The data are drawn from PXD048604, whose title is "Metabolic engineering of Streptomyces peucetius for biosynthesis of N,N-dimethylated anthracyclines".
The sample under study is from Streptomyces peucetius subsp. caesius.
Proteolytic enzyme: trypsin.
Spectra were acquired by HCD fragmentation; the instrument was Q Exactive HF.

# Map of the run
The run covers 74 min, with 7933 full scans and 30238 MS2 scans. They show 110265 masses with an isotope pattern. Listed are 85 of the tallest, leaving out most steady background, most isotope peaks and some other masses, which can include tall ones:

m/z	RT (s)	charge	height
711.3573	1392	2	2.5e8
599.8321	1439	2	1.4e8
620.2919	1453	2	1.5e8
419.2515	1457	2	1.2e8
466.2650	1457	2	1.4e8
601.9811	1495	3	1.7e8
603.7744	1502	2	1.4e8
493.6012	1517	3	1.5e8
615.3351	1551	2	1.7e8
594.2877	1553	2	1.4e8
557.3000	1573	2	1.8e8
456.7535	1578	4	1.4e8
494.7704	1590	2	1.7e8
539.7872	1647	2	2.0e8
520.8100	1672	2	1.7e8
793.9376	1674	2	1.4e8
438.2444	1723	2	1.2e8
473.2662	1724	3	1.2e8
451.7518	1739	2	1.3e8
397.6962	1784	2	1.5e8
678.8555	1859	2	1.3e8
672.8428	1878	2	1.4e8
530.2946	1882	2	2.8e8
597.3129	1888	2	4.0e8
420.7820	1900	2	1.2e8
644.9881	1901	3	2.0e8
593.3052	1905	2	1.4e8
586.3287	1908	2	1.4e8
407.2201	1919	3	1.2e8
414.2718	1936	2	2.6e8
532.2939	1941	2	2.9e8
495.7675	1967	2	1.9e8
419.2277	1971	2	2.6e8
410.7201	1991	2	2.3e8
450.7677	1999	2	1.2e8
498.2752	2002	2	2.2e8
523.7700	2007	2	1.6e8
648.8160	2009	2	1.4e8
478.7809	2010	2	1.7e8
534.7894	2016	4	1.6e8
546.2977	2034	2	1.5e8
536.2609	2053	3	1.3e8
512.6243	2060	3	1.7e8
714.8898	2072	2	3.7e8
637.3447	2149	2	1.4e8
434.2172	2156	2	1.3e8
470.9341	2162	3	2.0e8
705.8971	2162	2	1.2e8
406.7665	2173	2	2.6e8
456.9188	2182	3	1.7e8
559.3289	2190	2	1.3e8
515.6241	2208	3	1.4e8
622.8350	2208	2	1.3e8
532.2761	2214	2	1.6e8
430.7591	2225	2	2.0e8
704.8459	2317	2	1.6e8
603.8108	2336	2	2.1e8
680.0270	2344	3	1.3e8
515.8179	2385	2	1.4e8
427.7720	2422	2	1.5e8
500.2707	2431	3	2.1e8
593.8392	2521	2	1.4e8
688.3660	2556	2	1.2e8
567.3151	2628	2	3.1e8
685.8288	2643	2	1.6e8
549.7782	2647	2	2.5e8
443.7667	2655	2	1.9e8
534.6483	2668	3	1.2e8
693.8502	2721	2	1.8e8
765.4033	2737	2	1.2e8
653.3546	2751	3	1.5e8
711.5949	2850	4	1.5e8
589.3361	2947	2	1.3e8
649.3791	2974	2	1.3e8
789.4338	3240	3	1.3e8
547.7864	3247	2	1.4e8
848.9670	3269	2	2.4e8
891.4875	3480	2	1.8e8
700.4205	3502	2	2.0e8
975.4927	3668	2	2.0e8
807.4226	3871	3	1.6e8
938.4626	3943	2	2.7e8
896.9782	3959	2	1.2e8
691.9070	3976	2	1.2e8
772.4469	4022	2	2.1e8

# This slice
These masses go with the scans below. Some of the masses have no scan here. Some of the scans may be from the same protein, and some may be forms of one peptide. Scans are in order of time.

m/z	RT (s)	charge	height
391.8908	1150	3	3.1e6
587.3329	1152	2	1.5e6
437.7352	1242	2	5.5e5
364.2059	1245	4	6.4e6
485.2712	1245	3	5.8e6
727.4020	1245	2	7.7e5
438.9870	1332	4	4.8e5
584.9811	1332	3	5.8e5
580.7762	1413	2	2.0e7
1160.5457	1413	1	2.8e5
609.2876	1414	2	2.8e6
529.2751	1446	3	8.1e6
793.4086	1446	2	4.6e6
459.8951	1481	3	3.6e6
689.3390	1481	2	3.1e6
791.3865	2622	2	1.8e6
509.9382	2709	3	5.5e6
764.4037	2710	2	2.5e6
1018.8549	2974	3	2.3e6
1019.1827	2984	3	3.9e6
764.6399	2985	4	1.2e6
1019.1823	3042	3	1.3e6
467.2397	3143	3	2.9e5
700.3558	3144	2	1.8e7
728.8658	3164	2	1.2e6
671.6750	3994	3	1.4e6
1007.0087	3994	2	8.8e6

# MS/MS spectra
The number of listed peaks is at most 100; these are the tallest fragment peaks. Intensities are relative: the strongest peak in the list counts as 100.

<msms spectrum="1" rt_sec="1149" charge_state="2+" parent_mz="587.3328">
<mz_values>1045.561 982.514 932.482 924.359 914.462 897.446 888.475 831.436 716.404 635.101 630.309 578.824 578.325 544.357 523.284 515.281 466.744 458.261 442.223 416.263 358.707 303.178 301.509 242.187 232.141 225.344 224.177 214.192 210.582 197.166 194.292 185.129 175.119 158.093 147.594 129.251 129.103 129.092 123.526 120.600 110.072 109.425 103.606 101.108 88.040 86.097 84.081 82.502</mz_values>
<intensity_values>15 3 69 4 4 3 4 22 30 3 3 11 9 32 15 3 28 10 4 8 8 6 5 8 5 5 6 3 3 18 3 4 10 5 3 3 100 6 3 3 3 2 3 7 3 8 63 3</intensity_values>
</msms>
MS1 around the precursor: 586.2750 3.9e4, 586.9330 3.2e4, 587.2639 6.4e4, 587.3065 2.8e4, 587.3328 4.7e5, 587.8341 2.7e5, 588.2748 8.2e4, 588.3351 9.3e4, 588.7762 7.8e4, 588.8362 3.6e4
Possible sequences:
- KITDGDKLAGR	near certain, 99%
Marked peaks:
mz,ion
175.12,y1
232.14,y2
303.18,y3
416.26,y4
544.36,y5
716.40,y7
358.71,y7²⁺
831.44,y8
932.48,y9
466.74,y9²⁺
1045.56,y10
523.28,y10²⁺
242.19,b2
458.26,b4
515.28,b5
630.31,b6
158.09,y1-NH3
914.46,y9-H2O
224.18,b2-H2O
982.51,b10-NH3
101.11,a1
214.19,a2
578.33,parent-H2O²⁺
578.82,parent-NH3²⁺
185.13,internal LA
84.08,imm(K-NH3)
86.10,imm(L/I)
88.04,imm(D)

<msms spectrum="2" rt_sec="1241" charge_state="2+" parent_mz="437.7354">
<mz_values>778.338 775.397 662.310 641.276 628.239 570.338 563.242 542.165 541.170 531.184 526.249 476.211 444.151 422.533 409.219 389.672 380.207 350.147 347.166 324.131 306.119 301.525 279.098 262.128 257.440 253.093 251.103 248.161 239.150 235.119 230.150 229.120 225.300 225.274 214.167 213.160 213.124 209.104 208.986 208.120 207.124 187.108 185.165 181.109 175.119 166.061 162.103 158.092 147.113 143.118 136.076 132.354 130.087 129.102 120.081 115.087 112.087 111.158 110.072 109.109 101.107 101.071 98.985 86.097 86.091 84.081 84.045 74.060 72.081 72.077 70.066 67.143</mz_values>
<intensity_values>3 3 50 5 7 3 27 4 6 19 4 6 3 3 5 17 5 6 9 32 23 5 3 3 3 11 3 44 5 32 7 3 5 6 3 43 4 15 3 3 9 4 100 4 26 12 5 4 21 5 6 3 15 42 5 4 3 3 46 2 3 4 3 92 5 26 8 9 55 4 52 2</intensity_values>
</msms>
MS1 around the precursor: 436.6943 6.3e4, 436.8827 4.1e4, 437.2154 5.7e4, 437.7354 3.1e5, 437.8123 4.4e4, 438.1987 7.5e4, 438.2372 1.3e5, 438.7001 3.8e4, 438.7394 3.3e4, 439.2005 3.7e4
Possible sequences:
- VIVSEGDR	near certain, 99%
Marked peaks:
mz,ion
175.12,y1
347.17,y3
476.21,y4
563.24,y5
662.31,y6
775.40,y7
213.16,b2
158.09,y1-NH3
185.17,a2
187.11,internal VS
72.08,imm(V)
84.05,imm(E-H2O)
86.10,imm(L/I)
112.09,imm(R-NH3)

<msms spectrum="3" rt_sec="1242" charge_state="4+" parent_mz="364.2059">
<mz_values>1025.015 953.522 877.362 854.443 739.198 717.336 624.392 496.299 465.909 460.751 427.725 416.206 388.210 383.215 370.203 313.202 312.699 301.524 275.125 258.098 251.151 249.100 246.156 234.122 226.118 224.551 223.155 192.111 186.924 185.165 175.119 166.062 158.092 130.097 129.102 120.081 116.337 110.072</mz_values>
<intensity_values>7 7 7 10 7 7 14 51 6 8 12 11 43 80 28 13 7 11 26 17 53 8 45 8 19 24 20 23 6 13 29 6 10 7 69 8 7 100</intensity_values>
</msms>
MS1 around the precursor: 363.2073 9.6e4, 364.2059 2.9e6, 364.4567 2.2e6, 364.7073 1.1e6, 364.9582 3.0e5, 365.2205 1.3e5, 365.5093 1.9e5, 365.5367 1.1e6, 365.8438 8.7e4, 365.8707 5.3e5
Possible sequences:
- LHHLVDDKLHAR	near certain, 99%
Marked peaks:
mz,ion
175.12,y1
246.16,y2
383.22,y3
192.11,y3²⁺
496.30,y4
624.39,y5
312.70,y5²⁺
854.44,y7
427.73,y7²⁺
953.52,y8
251.15,b2
388.21,b3
158.09,y1-NH3
370.20,b3-H2O
223.16,a2
275.13,internal HH
110.07,imm(H)

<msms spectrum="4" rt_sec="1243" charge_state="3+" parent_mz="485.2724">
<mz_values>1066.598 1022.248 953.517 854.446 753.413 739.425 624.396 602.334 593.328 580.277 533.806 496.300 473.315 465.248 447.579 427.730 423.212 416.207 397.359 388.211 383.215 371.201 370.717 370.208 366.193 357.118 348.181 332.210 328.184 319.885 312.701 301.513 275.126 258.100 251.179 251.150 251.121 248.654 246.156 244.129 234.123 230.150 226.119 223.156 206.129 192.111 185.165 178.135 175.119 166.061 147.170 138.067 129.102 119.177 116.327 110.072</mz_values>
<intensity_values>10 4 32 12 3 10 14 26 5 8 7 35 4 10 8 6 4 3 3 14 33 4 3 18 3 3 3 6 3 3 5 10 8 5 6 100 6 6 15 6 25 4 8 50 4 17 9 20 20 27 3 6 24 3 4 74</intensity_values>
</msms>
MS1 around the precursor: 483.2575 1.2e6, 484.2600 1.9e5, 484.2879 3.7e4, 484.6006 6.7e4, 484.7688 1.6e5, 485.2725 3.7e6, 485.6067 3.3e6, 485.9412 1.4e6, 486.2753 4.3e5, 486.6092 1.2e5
Same neutral mass as scan 3, at another charge and at about the same time. Shared peaks include scan 3's y3, y3²⁺, y4, y5, y5²⁺, y7, y7²⁺ and y8.
Possible sequences:
- LHHLVDDKLHAR	near certain, 99%
Marked peaks:
mz,ion
175.12,y1
246.16,y2
383.22,y3
192.11,y3²⁺
496.30,y4
248.65,y4²⁺
624.40,y5
312.70,y5²⁺
739.43,y6
854.45,y7
427.73,y7²⁺
953.52,y8
1066.60,y9
533.81,y9²⁺
602.33,y10²⁺
447.58,y11³⁺
251.15,b2
388.21,b3
366.19,y3-NH3
593.33,y10-H2O²⁺
223.16,a2
244.13,internal DK
275.13,internal HH
465.25,internal HLVD
110.07,imm(H)

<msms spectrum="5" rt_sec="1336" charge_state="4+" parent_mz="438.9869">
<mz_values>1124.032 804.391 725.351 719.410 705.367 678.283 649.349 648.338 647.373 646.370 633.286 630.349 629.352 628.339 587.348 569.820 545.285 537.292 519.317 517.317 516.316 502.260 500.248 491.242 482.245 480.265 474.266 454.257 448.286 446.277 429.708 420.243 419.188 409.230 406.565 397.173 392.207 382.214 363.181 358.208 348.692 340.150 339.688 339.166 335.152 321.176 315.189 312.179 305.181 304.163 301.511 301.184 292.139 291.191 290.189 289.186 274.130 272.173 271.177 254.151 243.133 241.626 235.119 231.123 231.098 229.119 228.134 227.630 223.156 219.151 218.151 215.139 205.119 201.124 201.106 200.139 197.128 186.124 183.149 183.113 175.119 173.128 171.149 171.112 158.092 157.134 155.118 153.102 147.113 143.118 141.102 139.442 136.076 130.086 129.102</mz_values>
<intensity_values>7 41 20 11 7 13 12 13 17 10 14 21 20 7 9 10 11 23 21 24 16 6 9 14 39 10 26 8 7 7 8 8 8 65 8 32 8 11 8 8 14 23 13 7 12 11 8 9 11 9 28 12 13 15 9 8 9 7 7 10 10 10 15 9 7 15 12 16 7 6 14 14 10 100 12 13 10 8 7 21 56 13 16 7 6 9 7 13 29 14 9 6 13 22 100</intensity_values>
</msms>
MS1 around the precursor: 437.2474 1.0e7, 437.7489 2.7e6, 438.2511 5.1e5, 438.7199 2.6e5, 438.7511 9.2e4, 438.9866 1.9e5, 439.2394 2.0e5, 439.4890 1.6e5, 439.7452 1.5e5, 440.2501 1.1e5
Possible sequences:
- EVRDTSLKVPHGETGK	very likely, 90%
Marked peaks:
mz,ion
147.11,y1
305.18,y3
491.24,y5
725.35,y7
363.18,y7²⁺
229.12,b2
500.25,b4
129.10,y1-H2O
130.09,y1-NH3
186.12,y2-H2O
482.25,b4-H2O
241.63,b4-H2O²⁺
392.21,b7-H2O²⁺
201.12,a2

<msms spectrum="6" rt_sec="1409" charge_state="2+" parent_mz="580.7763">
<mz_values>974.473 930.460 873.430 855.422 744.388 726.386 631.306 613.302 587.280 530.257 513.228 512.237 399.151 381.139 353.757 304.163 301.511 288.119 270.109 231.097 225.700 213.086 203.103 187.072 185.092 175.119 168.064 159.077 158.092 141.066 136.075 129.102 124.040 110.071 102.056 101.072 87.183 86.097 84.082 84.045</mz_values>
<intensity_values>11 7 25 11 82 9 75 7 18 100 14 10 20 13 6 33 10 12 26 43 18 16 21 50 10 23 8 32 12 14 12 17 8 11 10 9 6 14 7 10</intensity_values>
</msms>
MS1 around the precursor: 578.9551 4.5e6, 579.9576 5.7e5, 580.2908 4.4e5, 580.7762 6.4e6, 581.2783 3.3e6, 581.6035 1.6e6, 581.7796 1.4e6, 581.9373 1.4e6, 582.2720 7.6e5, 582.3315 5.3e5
Possible sequences:
- GETELTPEER	near certain, 99%
Marked peaks:
mz,ion
175.12,y1
304.16,y2
530.26,y4
744.39,y6
873.43,y7
974.47,y8
187.07,b2
288.12,b3
158.09,y1-NH3
513.23,y4-NH3
855.42,y7-H2O
270.11,b3-H2O
399.15,b4-H2O
512.24,b5-H2O
159.08,a2
203.10,internal ET-CO
213.09,internal ET-H2O
231.10,internal ET
84.05,imm(E-H2O)
86.10,imm(L/I)
102.06,imm(E)

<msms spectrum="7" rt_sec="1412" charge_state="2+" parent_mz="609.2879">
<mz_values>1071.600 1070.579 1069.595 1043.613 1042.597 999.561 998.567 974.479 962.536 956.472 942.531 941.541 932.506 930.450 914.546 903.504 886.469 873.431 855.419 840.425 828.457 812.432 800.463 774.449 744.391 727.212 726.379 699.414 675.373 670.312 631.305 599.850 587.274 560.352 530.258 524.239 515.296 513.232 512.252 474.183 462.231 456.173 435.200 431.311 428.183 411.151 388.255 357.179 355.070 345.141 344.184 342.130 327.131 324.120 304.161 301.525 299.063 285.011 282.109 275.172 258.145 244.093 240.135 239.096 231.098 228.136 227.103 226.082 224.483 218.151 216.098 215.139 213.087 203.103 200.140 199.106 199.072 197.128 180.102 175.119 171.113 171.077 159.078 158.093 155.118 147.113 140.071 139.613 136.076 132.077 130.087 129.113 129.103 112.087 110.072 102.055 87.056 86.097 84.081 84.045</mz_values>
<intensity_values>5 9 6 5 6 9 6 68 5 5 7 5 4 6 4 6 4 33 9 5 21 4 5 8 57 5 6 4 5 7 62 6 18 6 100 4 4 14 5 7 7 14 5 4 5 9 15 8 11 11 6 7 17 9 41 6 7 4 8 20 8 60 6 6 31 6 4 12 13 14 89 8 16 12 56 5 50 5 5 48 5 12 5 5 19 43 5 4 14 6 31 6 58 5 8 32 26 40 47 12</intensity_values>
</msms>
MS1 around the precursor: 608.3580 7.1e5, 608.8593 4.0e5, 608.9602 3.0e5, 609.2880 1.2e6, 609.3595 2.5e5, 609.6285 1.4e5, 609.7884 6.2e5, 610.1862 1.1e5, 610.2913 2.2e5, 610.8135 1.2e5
Against scan 6, this peptide measures about 57.02 Da heavier. Shared peaks include scan 6's y1, y2, y4, y6, y7 and y8. Shifted by that mass: that scan's b2 to 244.09, b3 to 345.14.
Possible sequences:
- [+57.0215]-GETELTPEER	likely, 65%
- GE[+57.0215]TELTPEER	long shot, 10%
The site of the modification is ambiguous.
Marked peaks, assuming the first:
mz,ion
175.12,y1
304.16,y2
530.26,y4
631.31,y5
744.39,y6
873.43,y7
974.48,y8
244.09,b2
345.14,b3
474.18,b4
158.09,y1-NH3
512.25,y4-H2O
513.23,y4-NH3
726.38,y6-H2O
855.42,y7-H2O
956.47,y8-H2O
226.08,b2-H2O
327.13,b3-H2O
456.17,b4-H2O
670.31,b6-H2O
87.06,a1
216.10,a2
171.11,internal TP-CO
197.13,internal LT-H2O
199.11,internal TP
203.10,internal ET-CO
213.09,internal ET-H2O
215.14,internal LT
227.10,internal PE
231.10,internal ET
344.18,internal TEL
84.05,imm(E-H2O)
86.10,imm(L/I)
102.06,imm(E)
112.09,imm(R-NH3)
129.11,imm(R)

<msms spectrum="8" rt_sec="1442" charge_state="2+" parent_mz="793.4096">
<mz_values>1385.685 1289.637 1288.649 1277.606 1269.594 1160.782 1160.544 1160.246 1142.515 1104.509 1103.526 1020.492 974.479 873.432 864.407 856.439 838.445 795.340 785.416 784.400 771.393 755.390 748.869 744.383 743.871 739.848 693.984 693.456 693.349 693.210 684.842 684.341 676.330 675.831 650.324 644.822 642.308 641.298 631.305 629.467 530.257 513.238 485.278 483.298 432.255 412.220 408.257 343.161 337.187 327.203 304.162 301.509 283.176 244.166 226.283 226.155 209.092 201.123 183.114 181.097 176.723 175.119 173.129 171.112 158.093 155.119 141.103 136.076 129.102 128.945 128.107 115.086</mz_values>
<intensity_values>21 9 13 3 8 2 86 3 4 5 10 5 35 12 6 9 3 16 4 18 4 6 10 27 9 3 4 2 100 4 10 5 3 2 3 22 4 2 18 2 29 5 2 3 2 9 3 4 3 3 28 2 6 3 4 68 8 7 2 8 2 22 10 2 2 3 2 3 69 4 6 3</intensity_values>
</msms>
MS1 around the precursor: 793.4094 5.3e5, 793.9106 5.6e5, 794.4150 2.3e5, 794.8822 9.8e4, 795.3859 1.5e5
Against scan 6, the neutral mass is about 425.27 Da heavier. Shared peaks include that scan's y1, y2, y4, y6, y7 and y8.
Possible sequences:
- VTPKGETELTPEER	near certain, 99%
Marked peaks:
mz,ion
175.12,y1
304.16,y2
530.26,y4
631.31,y5
744.38,y6
873.43,y7
974.48,y8
1103.53,y9
1160.54,y10
1288.65,y11
644.82,y11²⁺
1385.69,y12
693.35,y12²⁺
743.87,y13²⁺
201.12,b2
158.09,y1-NH3
684.34,y12-H2O²⁺
684.84,y12-NH3²⁺
183.11,b2-H2O
408.26,b4-H2O
173.13,a2
784.40,parent-H2O²⁺
226.16,internal PK
283.18,internal PKG
327.20,internal TPK
412.22,internal PKGE
642.31,internal PKGETE

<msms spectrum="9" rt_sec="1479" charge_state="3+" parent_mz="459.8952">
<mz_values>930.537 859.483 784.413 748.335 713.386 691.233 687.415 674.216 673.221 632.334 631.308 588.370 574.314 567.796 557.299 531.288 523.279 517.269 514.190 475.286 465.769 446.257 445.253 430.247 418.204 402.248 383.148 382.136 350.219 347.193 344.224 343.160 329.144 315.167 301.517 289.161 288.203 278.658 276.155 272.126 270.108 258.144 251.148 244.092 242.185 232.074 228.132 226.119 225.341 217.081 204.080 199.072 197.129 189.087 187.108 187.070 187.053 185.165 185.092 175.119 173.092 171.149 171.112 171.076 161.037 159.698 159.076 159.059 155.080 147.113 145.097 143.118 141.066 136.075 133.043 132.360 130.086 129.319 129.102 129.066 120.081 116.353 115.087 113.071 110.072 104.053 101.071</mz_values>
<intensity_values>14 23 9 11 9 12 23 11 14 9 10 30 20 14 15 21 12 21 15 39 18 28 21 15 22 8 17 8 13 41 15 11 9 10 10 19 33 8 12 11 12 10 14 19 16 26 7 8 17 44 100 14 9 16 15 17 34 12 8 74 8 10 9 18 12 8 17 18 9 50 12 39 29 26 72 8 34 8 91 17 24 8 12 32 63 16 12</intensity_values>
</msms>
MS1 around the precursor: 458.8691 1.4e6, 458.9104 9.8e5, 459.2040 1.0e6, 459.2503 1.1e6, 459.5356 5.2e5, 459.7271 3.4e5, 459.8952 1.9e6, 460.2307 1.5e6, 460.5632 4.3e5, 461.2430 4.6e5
Possible sequences:
- C[+57.0215]ATDAGDVIKAEK	near certain, 99%
Marked peaks:
mz,ion
147.11,y1
276.16,y2
347.19,y3
475.29,y4
588.37,y5
344.22,y6²⁺
859.48,y8
430.25,y8²⁺
930.54,y9
465.77,y9²⁺
523.28,y10²⁺
232.07,b2
691.23,b7
129.10,y1-H2O
130.09,y1-NH3
258.14,y2-H2O
673.22,b7-H2O
133.04,a1
204.08,a2
244.09,internal DAG
272.13,internal GDV
343.16,internal AGDV
Probably co-isolated: HGMGMSDQIENR, 3+, precursor 458.87. Ions: y1 175.12, y2 289.16, b4 383.15, y3 418.20, b5 514.19, y4 531.29

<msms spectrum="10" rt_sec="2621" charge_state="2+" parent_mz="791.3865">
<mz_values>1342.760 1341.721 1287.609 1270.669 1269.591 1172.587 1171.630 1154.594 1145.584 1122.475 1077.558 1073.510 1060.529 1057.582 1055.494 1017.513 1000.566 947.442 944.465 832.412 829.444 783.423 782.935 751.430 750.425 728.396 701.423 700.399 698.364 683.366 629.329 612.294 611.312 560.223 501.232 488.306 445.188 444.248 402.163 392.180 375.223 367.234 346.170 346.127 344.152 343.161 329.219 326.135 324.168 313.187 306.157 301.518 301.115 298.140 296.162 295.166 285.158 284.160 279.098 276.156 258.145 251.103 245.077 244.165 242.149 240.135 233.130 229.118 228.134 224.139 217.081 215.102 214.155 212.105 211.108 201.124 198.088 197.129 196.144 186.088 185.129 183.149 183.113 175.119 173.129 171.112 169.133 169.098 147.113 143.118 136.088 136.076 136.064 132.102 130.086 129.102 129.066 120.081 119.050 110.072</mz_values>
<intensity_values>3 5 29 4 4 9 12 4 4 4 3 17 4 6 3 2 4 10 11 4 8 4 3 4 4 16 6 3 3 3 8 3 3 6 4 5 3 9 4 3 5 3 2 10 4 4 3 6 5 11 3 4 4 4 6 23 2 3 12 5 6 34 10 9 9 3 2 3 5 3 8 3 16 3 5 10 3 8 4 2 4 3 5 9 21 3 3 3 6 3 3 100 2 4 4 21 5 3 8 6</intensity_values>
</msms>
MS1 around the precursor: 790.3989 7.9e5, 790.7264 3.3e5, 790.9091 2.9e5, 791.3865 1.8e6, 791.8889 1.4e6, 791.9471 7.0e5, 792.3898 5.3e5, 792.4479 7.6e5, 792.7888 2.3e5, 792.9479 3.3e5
Possible sequences:
- KVTDGQVTDEVDYL	near certain, 99%
Marked peaks:
mz,ion
132.10,y1
295.17,y2
329.22,b3
444.25,b4
629.33,b6
728.40,b7
829.44,b8
944.47,b9
1073.51,b10
1172.59,b11
1287.61,b12
392.18,y3-H2O
611.31,b6-H2O
612.29,b6-NH3
1055.49,b10-H2O
1269.59,b12-H2O
700.40,a7
285.16,internal GQV
301.12,internal DGQ
346.13,internal TDE
402.16,internal TDGQ
136.08,imm(Y)

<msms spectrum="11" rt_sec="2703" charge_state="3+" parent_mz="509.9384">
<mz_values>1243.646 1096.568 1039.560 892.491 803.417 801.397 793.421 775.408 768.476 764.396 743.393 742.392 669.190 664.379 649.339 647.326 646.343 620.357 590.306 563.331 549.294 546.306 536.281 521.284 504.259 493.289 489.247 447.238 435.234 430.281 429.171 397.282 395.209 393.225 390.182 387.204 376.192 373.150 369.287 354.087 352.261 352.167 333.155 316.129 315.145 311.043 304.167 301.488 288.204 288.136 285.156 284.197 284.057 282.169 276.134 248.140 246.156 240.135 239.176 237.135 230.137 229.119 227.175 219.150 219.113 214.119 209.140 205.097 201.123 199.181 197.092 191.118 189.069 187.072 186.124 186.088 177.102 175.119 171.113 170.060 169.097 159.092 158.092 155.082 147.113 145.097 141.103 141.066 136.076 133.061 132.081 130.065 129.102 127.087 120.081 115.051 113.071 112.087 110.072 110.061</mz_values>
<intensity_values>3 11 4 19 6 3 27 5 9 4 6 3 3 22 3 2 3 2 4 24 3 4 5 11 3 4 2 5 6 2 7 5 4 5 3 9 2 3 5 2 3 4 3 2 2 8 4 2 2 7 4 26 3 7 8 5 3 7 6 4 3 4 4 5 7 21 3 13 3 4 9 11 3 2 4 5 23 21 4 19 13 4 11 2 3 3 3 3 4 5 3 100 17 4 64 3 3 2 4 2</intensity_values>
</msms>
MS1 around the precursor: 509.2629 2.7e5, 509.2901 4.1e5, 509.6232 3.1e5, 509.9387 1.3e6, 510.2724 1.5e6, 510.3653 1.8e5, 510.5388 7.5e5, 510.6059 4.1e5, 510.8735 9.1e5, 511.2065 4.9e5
Possible sequences:
- VNAFGFVETPYRK	near certain, 99%
Marked peaks:
mz,ion
147.11,y1
563.33,y4
282.17,y4²⁺
664.38,y5
793.42,y6
892.49,y7
1039.56,y8
1243.65,y10
214.12,b2
285.16,b3
489.25,b5
129.10,y1-H2O
546.31,y4-NH3
775.41,y6-H2O
649.34,y11-NH3²⁺
197.09,b2-NH3
186.12,a2
504.26,parent-NH3³⁺
276.13,internal AFG
304.17,internal GFV
333.16,internal NAF
352.17,internal FGF
112.09,imm(R-NH3)
120.08,imm(F)
136.08,imm(Y)

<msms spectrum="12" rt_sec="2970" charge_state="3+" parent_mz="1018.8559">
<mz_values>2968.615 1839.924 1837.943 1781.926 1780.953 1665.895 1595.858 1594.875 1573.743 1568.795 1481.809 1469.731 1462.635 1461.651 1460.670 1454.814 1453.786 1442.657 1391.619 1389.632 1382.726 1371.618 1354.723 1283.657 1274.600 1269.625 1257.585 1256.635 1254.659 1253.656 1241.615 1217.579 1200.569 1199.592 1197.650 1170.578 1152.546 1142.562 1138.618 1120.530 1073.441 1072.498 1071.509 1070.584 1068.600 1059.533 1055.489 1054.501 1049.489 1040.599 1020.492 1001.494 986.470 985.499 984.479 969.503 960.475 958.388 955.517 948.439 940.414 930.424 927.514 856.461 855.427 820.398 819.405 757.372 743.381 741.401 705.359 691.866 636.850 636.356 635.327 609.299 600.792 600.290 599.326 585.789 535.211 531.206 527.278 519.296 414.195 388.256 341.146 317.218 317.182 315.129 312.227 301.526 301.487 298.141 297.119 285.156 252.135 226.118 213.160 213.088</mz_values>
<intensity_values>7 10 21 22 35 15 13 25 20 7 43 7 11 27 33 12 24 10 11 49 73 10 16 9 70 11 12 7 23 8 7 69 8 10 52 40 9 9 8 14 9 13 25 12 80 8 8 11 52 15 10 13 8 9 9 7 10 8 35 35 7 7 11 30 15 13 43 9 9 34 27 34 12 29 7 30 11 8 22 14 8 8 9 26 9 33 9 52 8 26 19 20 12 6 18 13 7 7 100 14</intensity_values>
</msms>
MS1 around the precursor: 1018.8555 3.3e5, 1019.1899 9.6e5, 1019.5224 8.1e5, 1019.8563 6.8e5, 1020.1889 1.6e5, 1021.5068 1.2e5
Possible sequences:
- VIVSEGDRVIEGQVLADGPATENGEMALGK	near certain, 99%
Marked peaks:
mz,ion
317.22,y3
388.26,y4
519.30,y5
705.36,y7
819.41,y8
948.44,y9
1049.49,y10
1120.53,y11
1217.58,y12
609.30,y12²⁺
1274.60,y13
1389.63,y14
1460.67,y15
1573.74,y16
213.16,b2
312.23,b3
856.46,b8
955.52,b9
1068.60,b10
1197.65,b11
599.33,b11²⁺
1254.66,b12
1382.73,b13
691.87,b13²⁺
1481.81,b14
741.40,b14²⁺
1594.88,b15
1665.90,b16
1780.95,b17
1837.94,b18
930.42,y9-H2O
1200.57,y12-NH3
600.29,y12-H2O²⁺
600.79,y12-NH3²⁺
1257.59,y13-NH3
1371.62,y14-H2O
1442.66,y15-H2O
1469.73,y29-NH3²⁺
1354.72,a13
226.12,internal GPA
285.16,internal GQV
297.12,internal EGQ-H2O
315.13,internal EGQ
341.15,internal ADGP
414.20,internal EGQV

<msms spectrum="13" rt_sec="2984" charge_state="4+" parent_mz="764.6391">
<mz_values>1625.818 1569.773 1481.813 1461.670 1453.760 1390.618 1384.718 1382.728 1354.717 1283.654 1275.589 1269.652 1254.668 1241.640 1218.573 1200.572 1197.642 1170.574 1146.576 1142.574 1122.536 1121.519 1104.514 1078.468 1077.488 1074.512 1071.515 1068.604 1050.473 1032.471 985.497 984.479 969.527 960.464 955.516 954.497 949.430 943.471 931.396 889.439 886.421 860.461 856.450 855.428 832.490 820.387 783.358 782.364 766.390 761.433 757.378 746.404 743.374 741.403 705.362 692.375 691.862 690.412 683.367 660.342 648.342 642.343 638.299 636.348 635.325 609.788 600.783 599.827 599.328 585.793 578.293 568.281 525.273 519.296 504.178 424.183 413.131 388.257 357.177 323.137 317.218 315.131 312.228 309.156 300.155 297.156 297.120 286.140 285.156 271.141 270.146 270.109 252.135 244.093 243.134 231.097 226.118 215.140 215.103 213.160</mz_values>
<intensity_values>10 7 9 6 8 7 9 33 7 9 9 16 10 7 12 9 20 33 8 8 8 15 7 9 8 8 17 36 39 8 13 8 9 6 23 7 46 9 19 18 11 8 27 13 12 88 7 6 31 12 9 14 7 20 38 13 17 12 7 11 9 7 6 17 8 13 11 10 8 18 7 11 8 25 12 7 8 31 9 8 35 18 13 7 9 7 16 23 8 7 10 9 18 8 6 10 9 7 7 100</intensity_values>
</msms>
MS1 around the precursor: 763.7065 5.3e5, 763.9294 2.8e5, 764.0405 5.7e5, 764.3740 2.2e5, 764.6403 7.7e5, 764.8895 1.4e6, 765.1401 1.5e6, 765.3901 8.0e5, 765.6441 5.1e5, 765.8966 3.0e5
Against scan 12, the neutral mass is about 0.98 Da heavier. Shared peaks include scan 12's b13, b13²⁺, b14, b14²⁺, y3, y4, y5 and y7. Shifted by that mass: scan 12's y8 to 820.39, y9 to 949.43, y10 to 1050.47, y11 to 1121.52, y12 to 1218.57.
Possible sequences:
- VIVSEGDRVIEGQVLADGPATEN[+0.9840]GEMALGK	near certain, 99%
Marked peaks:
mz,ion
317.22,y3
388.26,y4
519.30,y5
648.34,y6
705.36,y7
820.39,y8
949.43,y9
1050.47,y10
1121.52,y11
1218.57,y12
609.79,y12²⁺
1275.59,y13
638.30,y13²⁺
1390.62,y14
1461.67,y15
886.42,y26³⁺
213.16,b2
312.23,b3
856.45,b8
955.52,b9
1068.60,b10
1197.64,b11
599.33,b11²⁺
1254.67,b12
1382.73,b13
691.86,b13²⁺
1481.81,b14
741.40,b14²⁺
1032.47,y10-H2O
600.78,y12-H2O²⁺
215.14,internal IE-CO
226.12,internal GPA
231.10,internal TE
243.13,internal IE
244.09,internal ADG
252.14,internal PAT-H2O
270.11,internal DGP
270.15,internal PAT
285.16,internal GQV
297.12,internal EGQ-H2O
300.16,internal IEG
315.13,internal EGQ
357.18,internal LADG
599.83,b11²⁺ 13C

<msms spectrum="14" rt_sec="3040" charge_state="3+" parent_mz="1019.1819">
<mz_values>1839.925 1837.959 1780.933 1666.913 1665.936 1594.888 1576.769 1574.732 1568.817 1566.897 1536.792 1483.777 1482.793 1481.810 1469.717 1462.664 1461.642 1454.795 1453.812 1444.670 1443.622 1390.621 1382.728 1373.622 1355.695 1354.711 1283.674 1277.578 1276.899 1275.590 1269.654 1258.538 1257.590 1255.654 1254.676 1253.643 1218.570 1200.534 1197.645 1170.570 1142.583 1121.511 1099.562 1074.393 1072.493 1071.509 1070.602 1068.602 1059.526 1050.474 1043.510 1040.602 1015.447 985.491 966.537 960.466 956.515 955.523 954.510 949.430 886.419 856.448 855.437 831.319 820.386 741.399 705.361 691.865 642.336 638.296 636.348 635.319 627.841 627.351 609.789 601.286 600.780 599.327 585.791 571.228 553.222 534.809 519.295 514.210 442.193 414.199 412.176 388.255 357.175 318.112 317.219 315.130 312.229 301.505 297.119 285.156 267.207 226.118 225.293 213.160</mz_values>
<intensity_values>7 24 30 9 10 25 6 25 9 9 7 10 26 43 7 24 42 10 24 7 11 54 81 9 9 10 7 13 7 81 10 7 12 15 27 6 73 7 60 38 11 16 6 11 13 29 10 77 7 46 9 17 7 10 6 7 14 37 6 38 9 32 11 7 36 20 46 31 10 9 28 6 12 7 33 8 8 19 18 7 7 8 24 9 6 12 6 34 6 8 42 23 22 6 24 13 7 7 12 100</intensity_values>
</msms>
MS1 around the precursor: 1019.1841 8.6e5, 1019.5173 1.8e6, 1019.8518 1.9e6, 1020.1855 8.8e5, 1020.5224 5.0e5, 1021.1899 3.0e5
Same neutral mass as scan 13, in a different charge state. Recurring here: that scan's y10, y11, y12, y12²⁺, y13, y13²⁺, y14 and y15.
Possible sequences:
- VIVSEGDRVIEGQVLADGPATEN[+0.9840]GEMALGK	near certain, 99%
Marked peaks:
mz,ion
317.22,y3
388.26,y4
519.30,y5
705.36,y7
820.39,y8
949.43,y9
1050.47,y10
1121.51,y11
1218.57,y12
609.79,y12²⁺
1275.59,y13
638.30,y13²⁺
1390.62,y14
1461.64,y15
1574.73,y16
213.16,b2
312.23,b3
856.45,b8
955.52,b9
1068.60,b10
534.81,b10²⁺
1197.65,b11
599.33,b11²⁺
1254.68,b12
627.84,b12²⁺
1382.73,b13
691.87,b13²⁺
1481.81,b14
741.40,b14²⁺
1594.89,b15
1665.94,b16
1780.93,b17
1837.96,b18
600.78,y12-H2O²⁺
1257.59,y13-H2O
1443.62,y15-H2O
1469.72,y29-H2O²⁺
226.12,internal GPA
285.16,internal GQV
297.12,internal EGQ-H2O
315.13,internal EGQ
318.11,internal GEM
357.18,internal LADG
414.20,internal EGQV
601.29,y12-H2O²⁺ 13C

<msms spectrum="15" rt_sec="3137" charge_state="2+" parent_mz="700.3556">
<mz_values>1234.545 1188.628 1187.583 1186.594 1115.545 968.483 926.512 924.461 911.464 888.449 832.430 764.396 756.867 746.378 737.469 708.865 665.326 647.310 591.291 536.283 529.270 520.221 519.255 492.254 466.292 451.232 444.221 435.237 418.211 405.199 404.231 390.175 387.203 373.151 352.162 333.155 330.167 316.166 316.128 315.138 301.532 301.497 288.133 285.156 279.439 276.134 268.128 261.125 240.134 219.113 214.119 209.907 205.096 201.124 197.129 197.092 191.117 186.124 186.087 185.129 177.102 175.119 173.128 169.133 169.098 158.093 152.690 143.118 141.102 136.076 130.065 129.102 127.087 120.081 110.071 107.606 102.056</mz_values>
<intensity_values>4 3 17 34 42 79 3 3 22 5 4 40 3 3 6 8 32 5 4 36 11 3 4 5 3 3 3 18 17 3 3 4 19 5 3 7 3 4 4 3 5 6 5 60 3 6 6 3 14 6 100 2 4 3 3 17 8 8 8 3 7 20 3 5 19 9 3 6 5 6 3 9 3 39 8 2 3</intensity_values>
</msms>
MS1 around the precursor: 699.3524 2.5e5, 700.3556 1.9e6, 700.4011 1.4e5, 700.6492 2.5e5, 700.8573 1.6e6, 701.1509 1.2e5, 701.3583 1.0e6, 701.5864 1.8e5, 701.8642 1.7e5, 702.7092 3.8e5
Against scan 11, the neutral mass is about 128.10 Da lighter. The peaks in common include scan 11's b2 and b3. Shifted by that mass: that scan's y4 to 435.24 (y3 here), y5 to 536.28 (y4 here), y6 to 665.33 (y5 here), y7 to 764.40 (y6 here), y8 to 911.46 (y7 here).
Possible sequences:
- VNAFGFVETPYR	near certain, 99%
Marked peaks:
mz,ion
175.12,y1
435.24,y3
536.28,y4
665.33,y5
764.40,y6
911.46,y7
968.48,y8
1115.55,y9
1186.59,y10
214.12,b2
285.16,b3
158.09,y1-NH3
418.21,y3-NH3
519.26,y4-NH3
647.31,y5-H2O
746.38,y6-H2O
197.09,b2-NH3
268.13,b3-NH3
186.12,a2
177.10,internal FG-CO
186.09,internal NA
191.12,internal AF-CO
205.10,internal FG
219.11,internal AF
261.13,internal PY
276.13,internal AFG
330.17,internal VET
333.16,internal NAF
390.18,internal NAFG
451.23,internal FGFV
102.06,imm(E)
120.08,imm(F)
136.08,imm(Y)

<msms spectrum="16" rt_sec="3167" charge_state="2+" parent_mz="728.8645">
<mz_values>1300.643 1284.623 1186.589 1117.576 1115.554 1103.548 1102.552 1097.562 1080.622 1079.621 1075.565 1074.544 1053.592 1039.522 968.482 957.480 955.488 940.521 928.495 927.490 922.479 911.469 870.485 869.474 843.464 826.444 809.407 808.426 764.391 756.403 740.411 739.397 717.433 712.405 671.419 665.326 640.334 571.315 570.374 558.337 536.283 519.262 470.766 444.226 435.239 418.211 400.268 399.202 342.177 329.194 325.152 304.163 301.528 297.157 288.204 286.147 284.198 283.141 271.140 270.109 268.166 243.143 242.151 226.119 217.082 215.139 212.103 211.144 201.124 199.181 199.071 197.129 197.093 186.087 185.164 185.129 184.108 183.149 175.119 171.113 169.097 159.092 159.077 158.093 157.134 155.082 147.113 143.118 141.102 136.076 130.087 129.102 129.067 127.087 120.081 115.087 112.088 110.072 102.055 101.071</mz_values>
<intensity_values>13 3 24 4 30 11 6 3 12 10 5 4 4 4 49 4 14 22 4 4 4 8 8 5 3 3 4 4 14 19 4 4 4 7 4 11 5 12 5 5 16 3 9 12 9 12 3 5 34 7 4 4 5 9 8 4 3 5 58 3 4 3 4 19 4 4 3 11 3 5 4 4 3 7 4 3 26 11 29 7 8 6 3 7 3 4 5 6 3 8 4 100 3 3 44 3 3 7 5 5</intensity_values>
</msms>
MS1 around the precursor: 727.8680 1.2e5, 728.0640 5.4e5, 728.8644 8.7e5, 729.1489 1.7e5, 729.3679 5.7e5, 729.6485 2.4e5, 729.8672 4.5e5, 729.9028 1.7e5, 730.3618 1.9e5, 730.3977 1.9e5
Against scan 15, this peptide measures about 57.02 Da heavier. Recurring here: scan 15's y3, y4, y5, y6, y7, y8, y9 and y10. Moved by the same mass: scan 15's b2 to 271.14, b3 to 342.18.
Possible sequences:
- [+57.0215]-VNAFGFVETPYR	very likely, 85%
Marked peaks:
mz,ion
175.12,y1
435.24,y3
536.28,y4
665.33,y5
764.39,y6
911.47,y7
968.48,y8
1115.55,y9
1186.59,y10
1300.64,y11
271.14,b2
342.18,b3
158.09,y1-NH3
418.21,y3-NH3
519.26,y4-NH3
325.15,b3-NH3
129.10,a1
243.14,a2
186.09,internal NA
102.06,imm(E)
112.09,imm(R-NH3)
120.08,imm(F)
136.08,imm(Y)

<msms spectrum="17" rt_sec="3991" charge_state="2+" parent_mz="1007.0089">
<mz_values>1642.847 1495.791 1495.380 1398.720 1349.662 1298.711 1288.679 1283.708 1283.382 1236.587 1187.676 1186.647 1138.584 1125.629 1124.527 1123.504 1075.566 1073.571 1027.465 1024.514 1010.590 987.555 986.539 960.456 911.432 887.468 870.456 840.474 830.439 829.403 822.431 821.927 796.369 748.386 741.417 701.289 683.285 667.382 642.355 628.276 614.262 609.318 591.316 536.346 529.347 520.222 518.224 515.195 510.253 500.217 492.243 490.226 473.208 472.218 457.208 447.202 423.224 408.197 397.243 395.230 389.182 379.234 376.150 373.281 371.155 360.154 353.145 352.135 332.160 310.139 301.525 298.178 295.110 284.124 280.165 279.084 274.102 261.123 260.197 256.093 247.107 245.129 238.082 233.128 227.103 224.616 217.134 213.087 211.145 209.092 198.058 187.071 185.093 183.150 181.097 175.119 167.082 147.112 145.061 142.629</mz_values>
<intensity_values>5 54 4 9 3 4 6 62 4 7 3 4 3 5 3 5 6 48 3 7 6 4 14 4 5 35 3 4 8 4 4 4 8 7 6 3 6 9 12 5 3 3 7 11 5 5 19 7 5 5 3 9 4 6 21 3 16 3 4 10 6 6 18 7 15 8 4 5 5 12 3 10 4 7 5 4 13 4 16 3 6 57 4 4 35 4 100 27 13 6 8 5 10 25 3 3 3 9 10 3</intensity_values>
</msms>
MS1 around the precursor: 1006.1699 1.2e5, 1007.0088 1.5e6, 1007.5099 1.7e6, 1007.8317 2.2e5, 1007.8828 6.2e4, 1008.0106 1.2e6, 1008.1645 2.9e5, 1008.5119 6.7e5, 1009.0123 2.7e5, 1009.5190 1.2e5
Possible sequences:
- SGEPFPDPISVGYMYILK	near certain, 99%
Marked peaks:
mz,ion
147.11,y1
260.20,y2
373.28,y3
536.35,y4
667.38,y5
830.44,y6
887.47,y7
986.54,y8
1073.57,y9
1186.65,y10
1283.71,y11
642.36,y11²⁺
1398.72,y12
1495.79,y13
748.39,y13²⁺
1642.85,y14
821.93,y14²⁺
870.46,y15²⁺
145.06,b2
274.10,b3
371.16,b4
518.22,b5
1027.47,b10
256.09,b3-H2O
353.15,b4-H2O
500.22,b5-H2O
490.23,a5
280.17,internal PIS-H2O
284.12,internal GEP
298.18,internal PIS
310.14,internal PDP
352.14,internal GYM
360.15,internal FPD
397.24,internal PISV
408.20,internal MYI
423.22,internal PDPI
457.21,internal PFPD
510.25,internal PDPIS
515.20,internal GYMY
822.43,y14²⁺ 13C

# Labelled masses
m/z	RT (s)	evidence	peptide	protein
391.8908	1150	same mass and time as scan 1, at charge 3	KITDGDKLAGR	rpoB
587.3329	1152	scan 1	KITDGDKLAGR	rpoB
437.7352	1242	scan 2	VIVSEGDR	rpoB
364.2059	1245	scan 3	LHHLVDDKLHAR	rpoB
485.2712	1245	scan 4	LHHLVDDKLHAR	rpoB
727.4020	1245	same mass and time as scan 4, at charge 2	LHHLVDDKLHAR	rpoB
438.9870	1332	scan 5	EVRDTSLKVPHGETGK	rpoB
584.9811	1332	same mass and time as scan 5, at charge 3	EVRDTSLKVPHGETGK	rpoB
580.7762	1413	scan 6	GETELTPEER	rpoB
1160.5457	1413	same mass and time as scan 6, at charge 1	GETELTPEER	rpoB
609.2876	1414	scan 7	[+57.0215]-GETELTPEER (uncertain)	rpoB, if the peptide is right
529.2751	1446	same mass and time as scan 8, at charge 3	VTPKGETELTPEER	rpoB
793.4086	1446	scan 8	VTPKGETELTPEER	rpoB
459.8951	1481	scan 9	C[+57.0215]ATDAGDVIKAEK	rpoB
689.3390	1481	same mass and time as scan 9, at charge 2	C[+57.0215]ATDAGDVIKAEK	rpoB
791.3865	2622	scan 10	KVTDGQVTDEVDYL	rpoB
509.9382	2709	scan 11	VNAFGFVETPYRK	rpoB
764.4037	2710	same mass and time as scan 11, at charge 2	VNAFGFVETPYRK	rpoB
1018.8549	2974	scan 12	VIVSEGDRVIEGQVLADGPATENGEMALGK	rpoB
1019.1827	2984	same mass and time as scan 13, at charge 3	VIVSEGDRVIEGQVLADGPATEN[+0.9840]GEMALGK	rpoB
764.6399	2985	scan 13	VIVSEGDRVIEGQVLADGPATEN[+0.9840]GEMALGK	rpoB
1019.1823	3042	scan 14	VIVSEGDRVIEGQVLADGPATEN[+0.9840]GEMALGK	rpoB
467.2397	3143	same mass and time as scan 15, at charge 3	VNAFGFVETPYR	rpoB
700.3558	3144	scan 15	VNAFGFVETPYR	rpoB
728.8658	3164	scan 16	[+57.0215]-VNAFGFVETPYR	rpoB
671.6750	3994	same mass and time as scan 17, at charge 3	SGEPFPDPISVGYMYILK	rpoB
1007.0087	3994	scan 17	SGEPFPDPISVGYMYILK	rpoB

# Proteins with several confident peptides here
- Scans 1, 2, 3, 4, 5, 6, 8, 9, 10, 11, 12, 13, 14, 15, 16 and 17: 12 peptides of DNA-directed RNA polymerase subunit beta (rpoB, A0ABY6IC83). These scans cover residues 492-517, 620-632, 674-703, 792-805, 817-832, 864-874 and 999-1028 of its 1160 residues. Scan 7 may belong here too.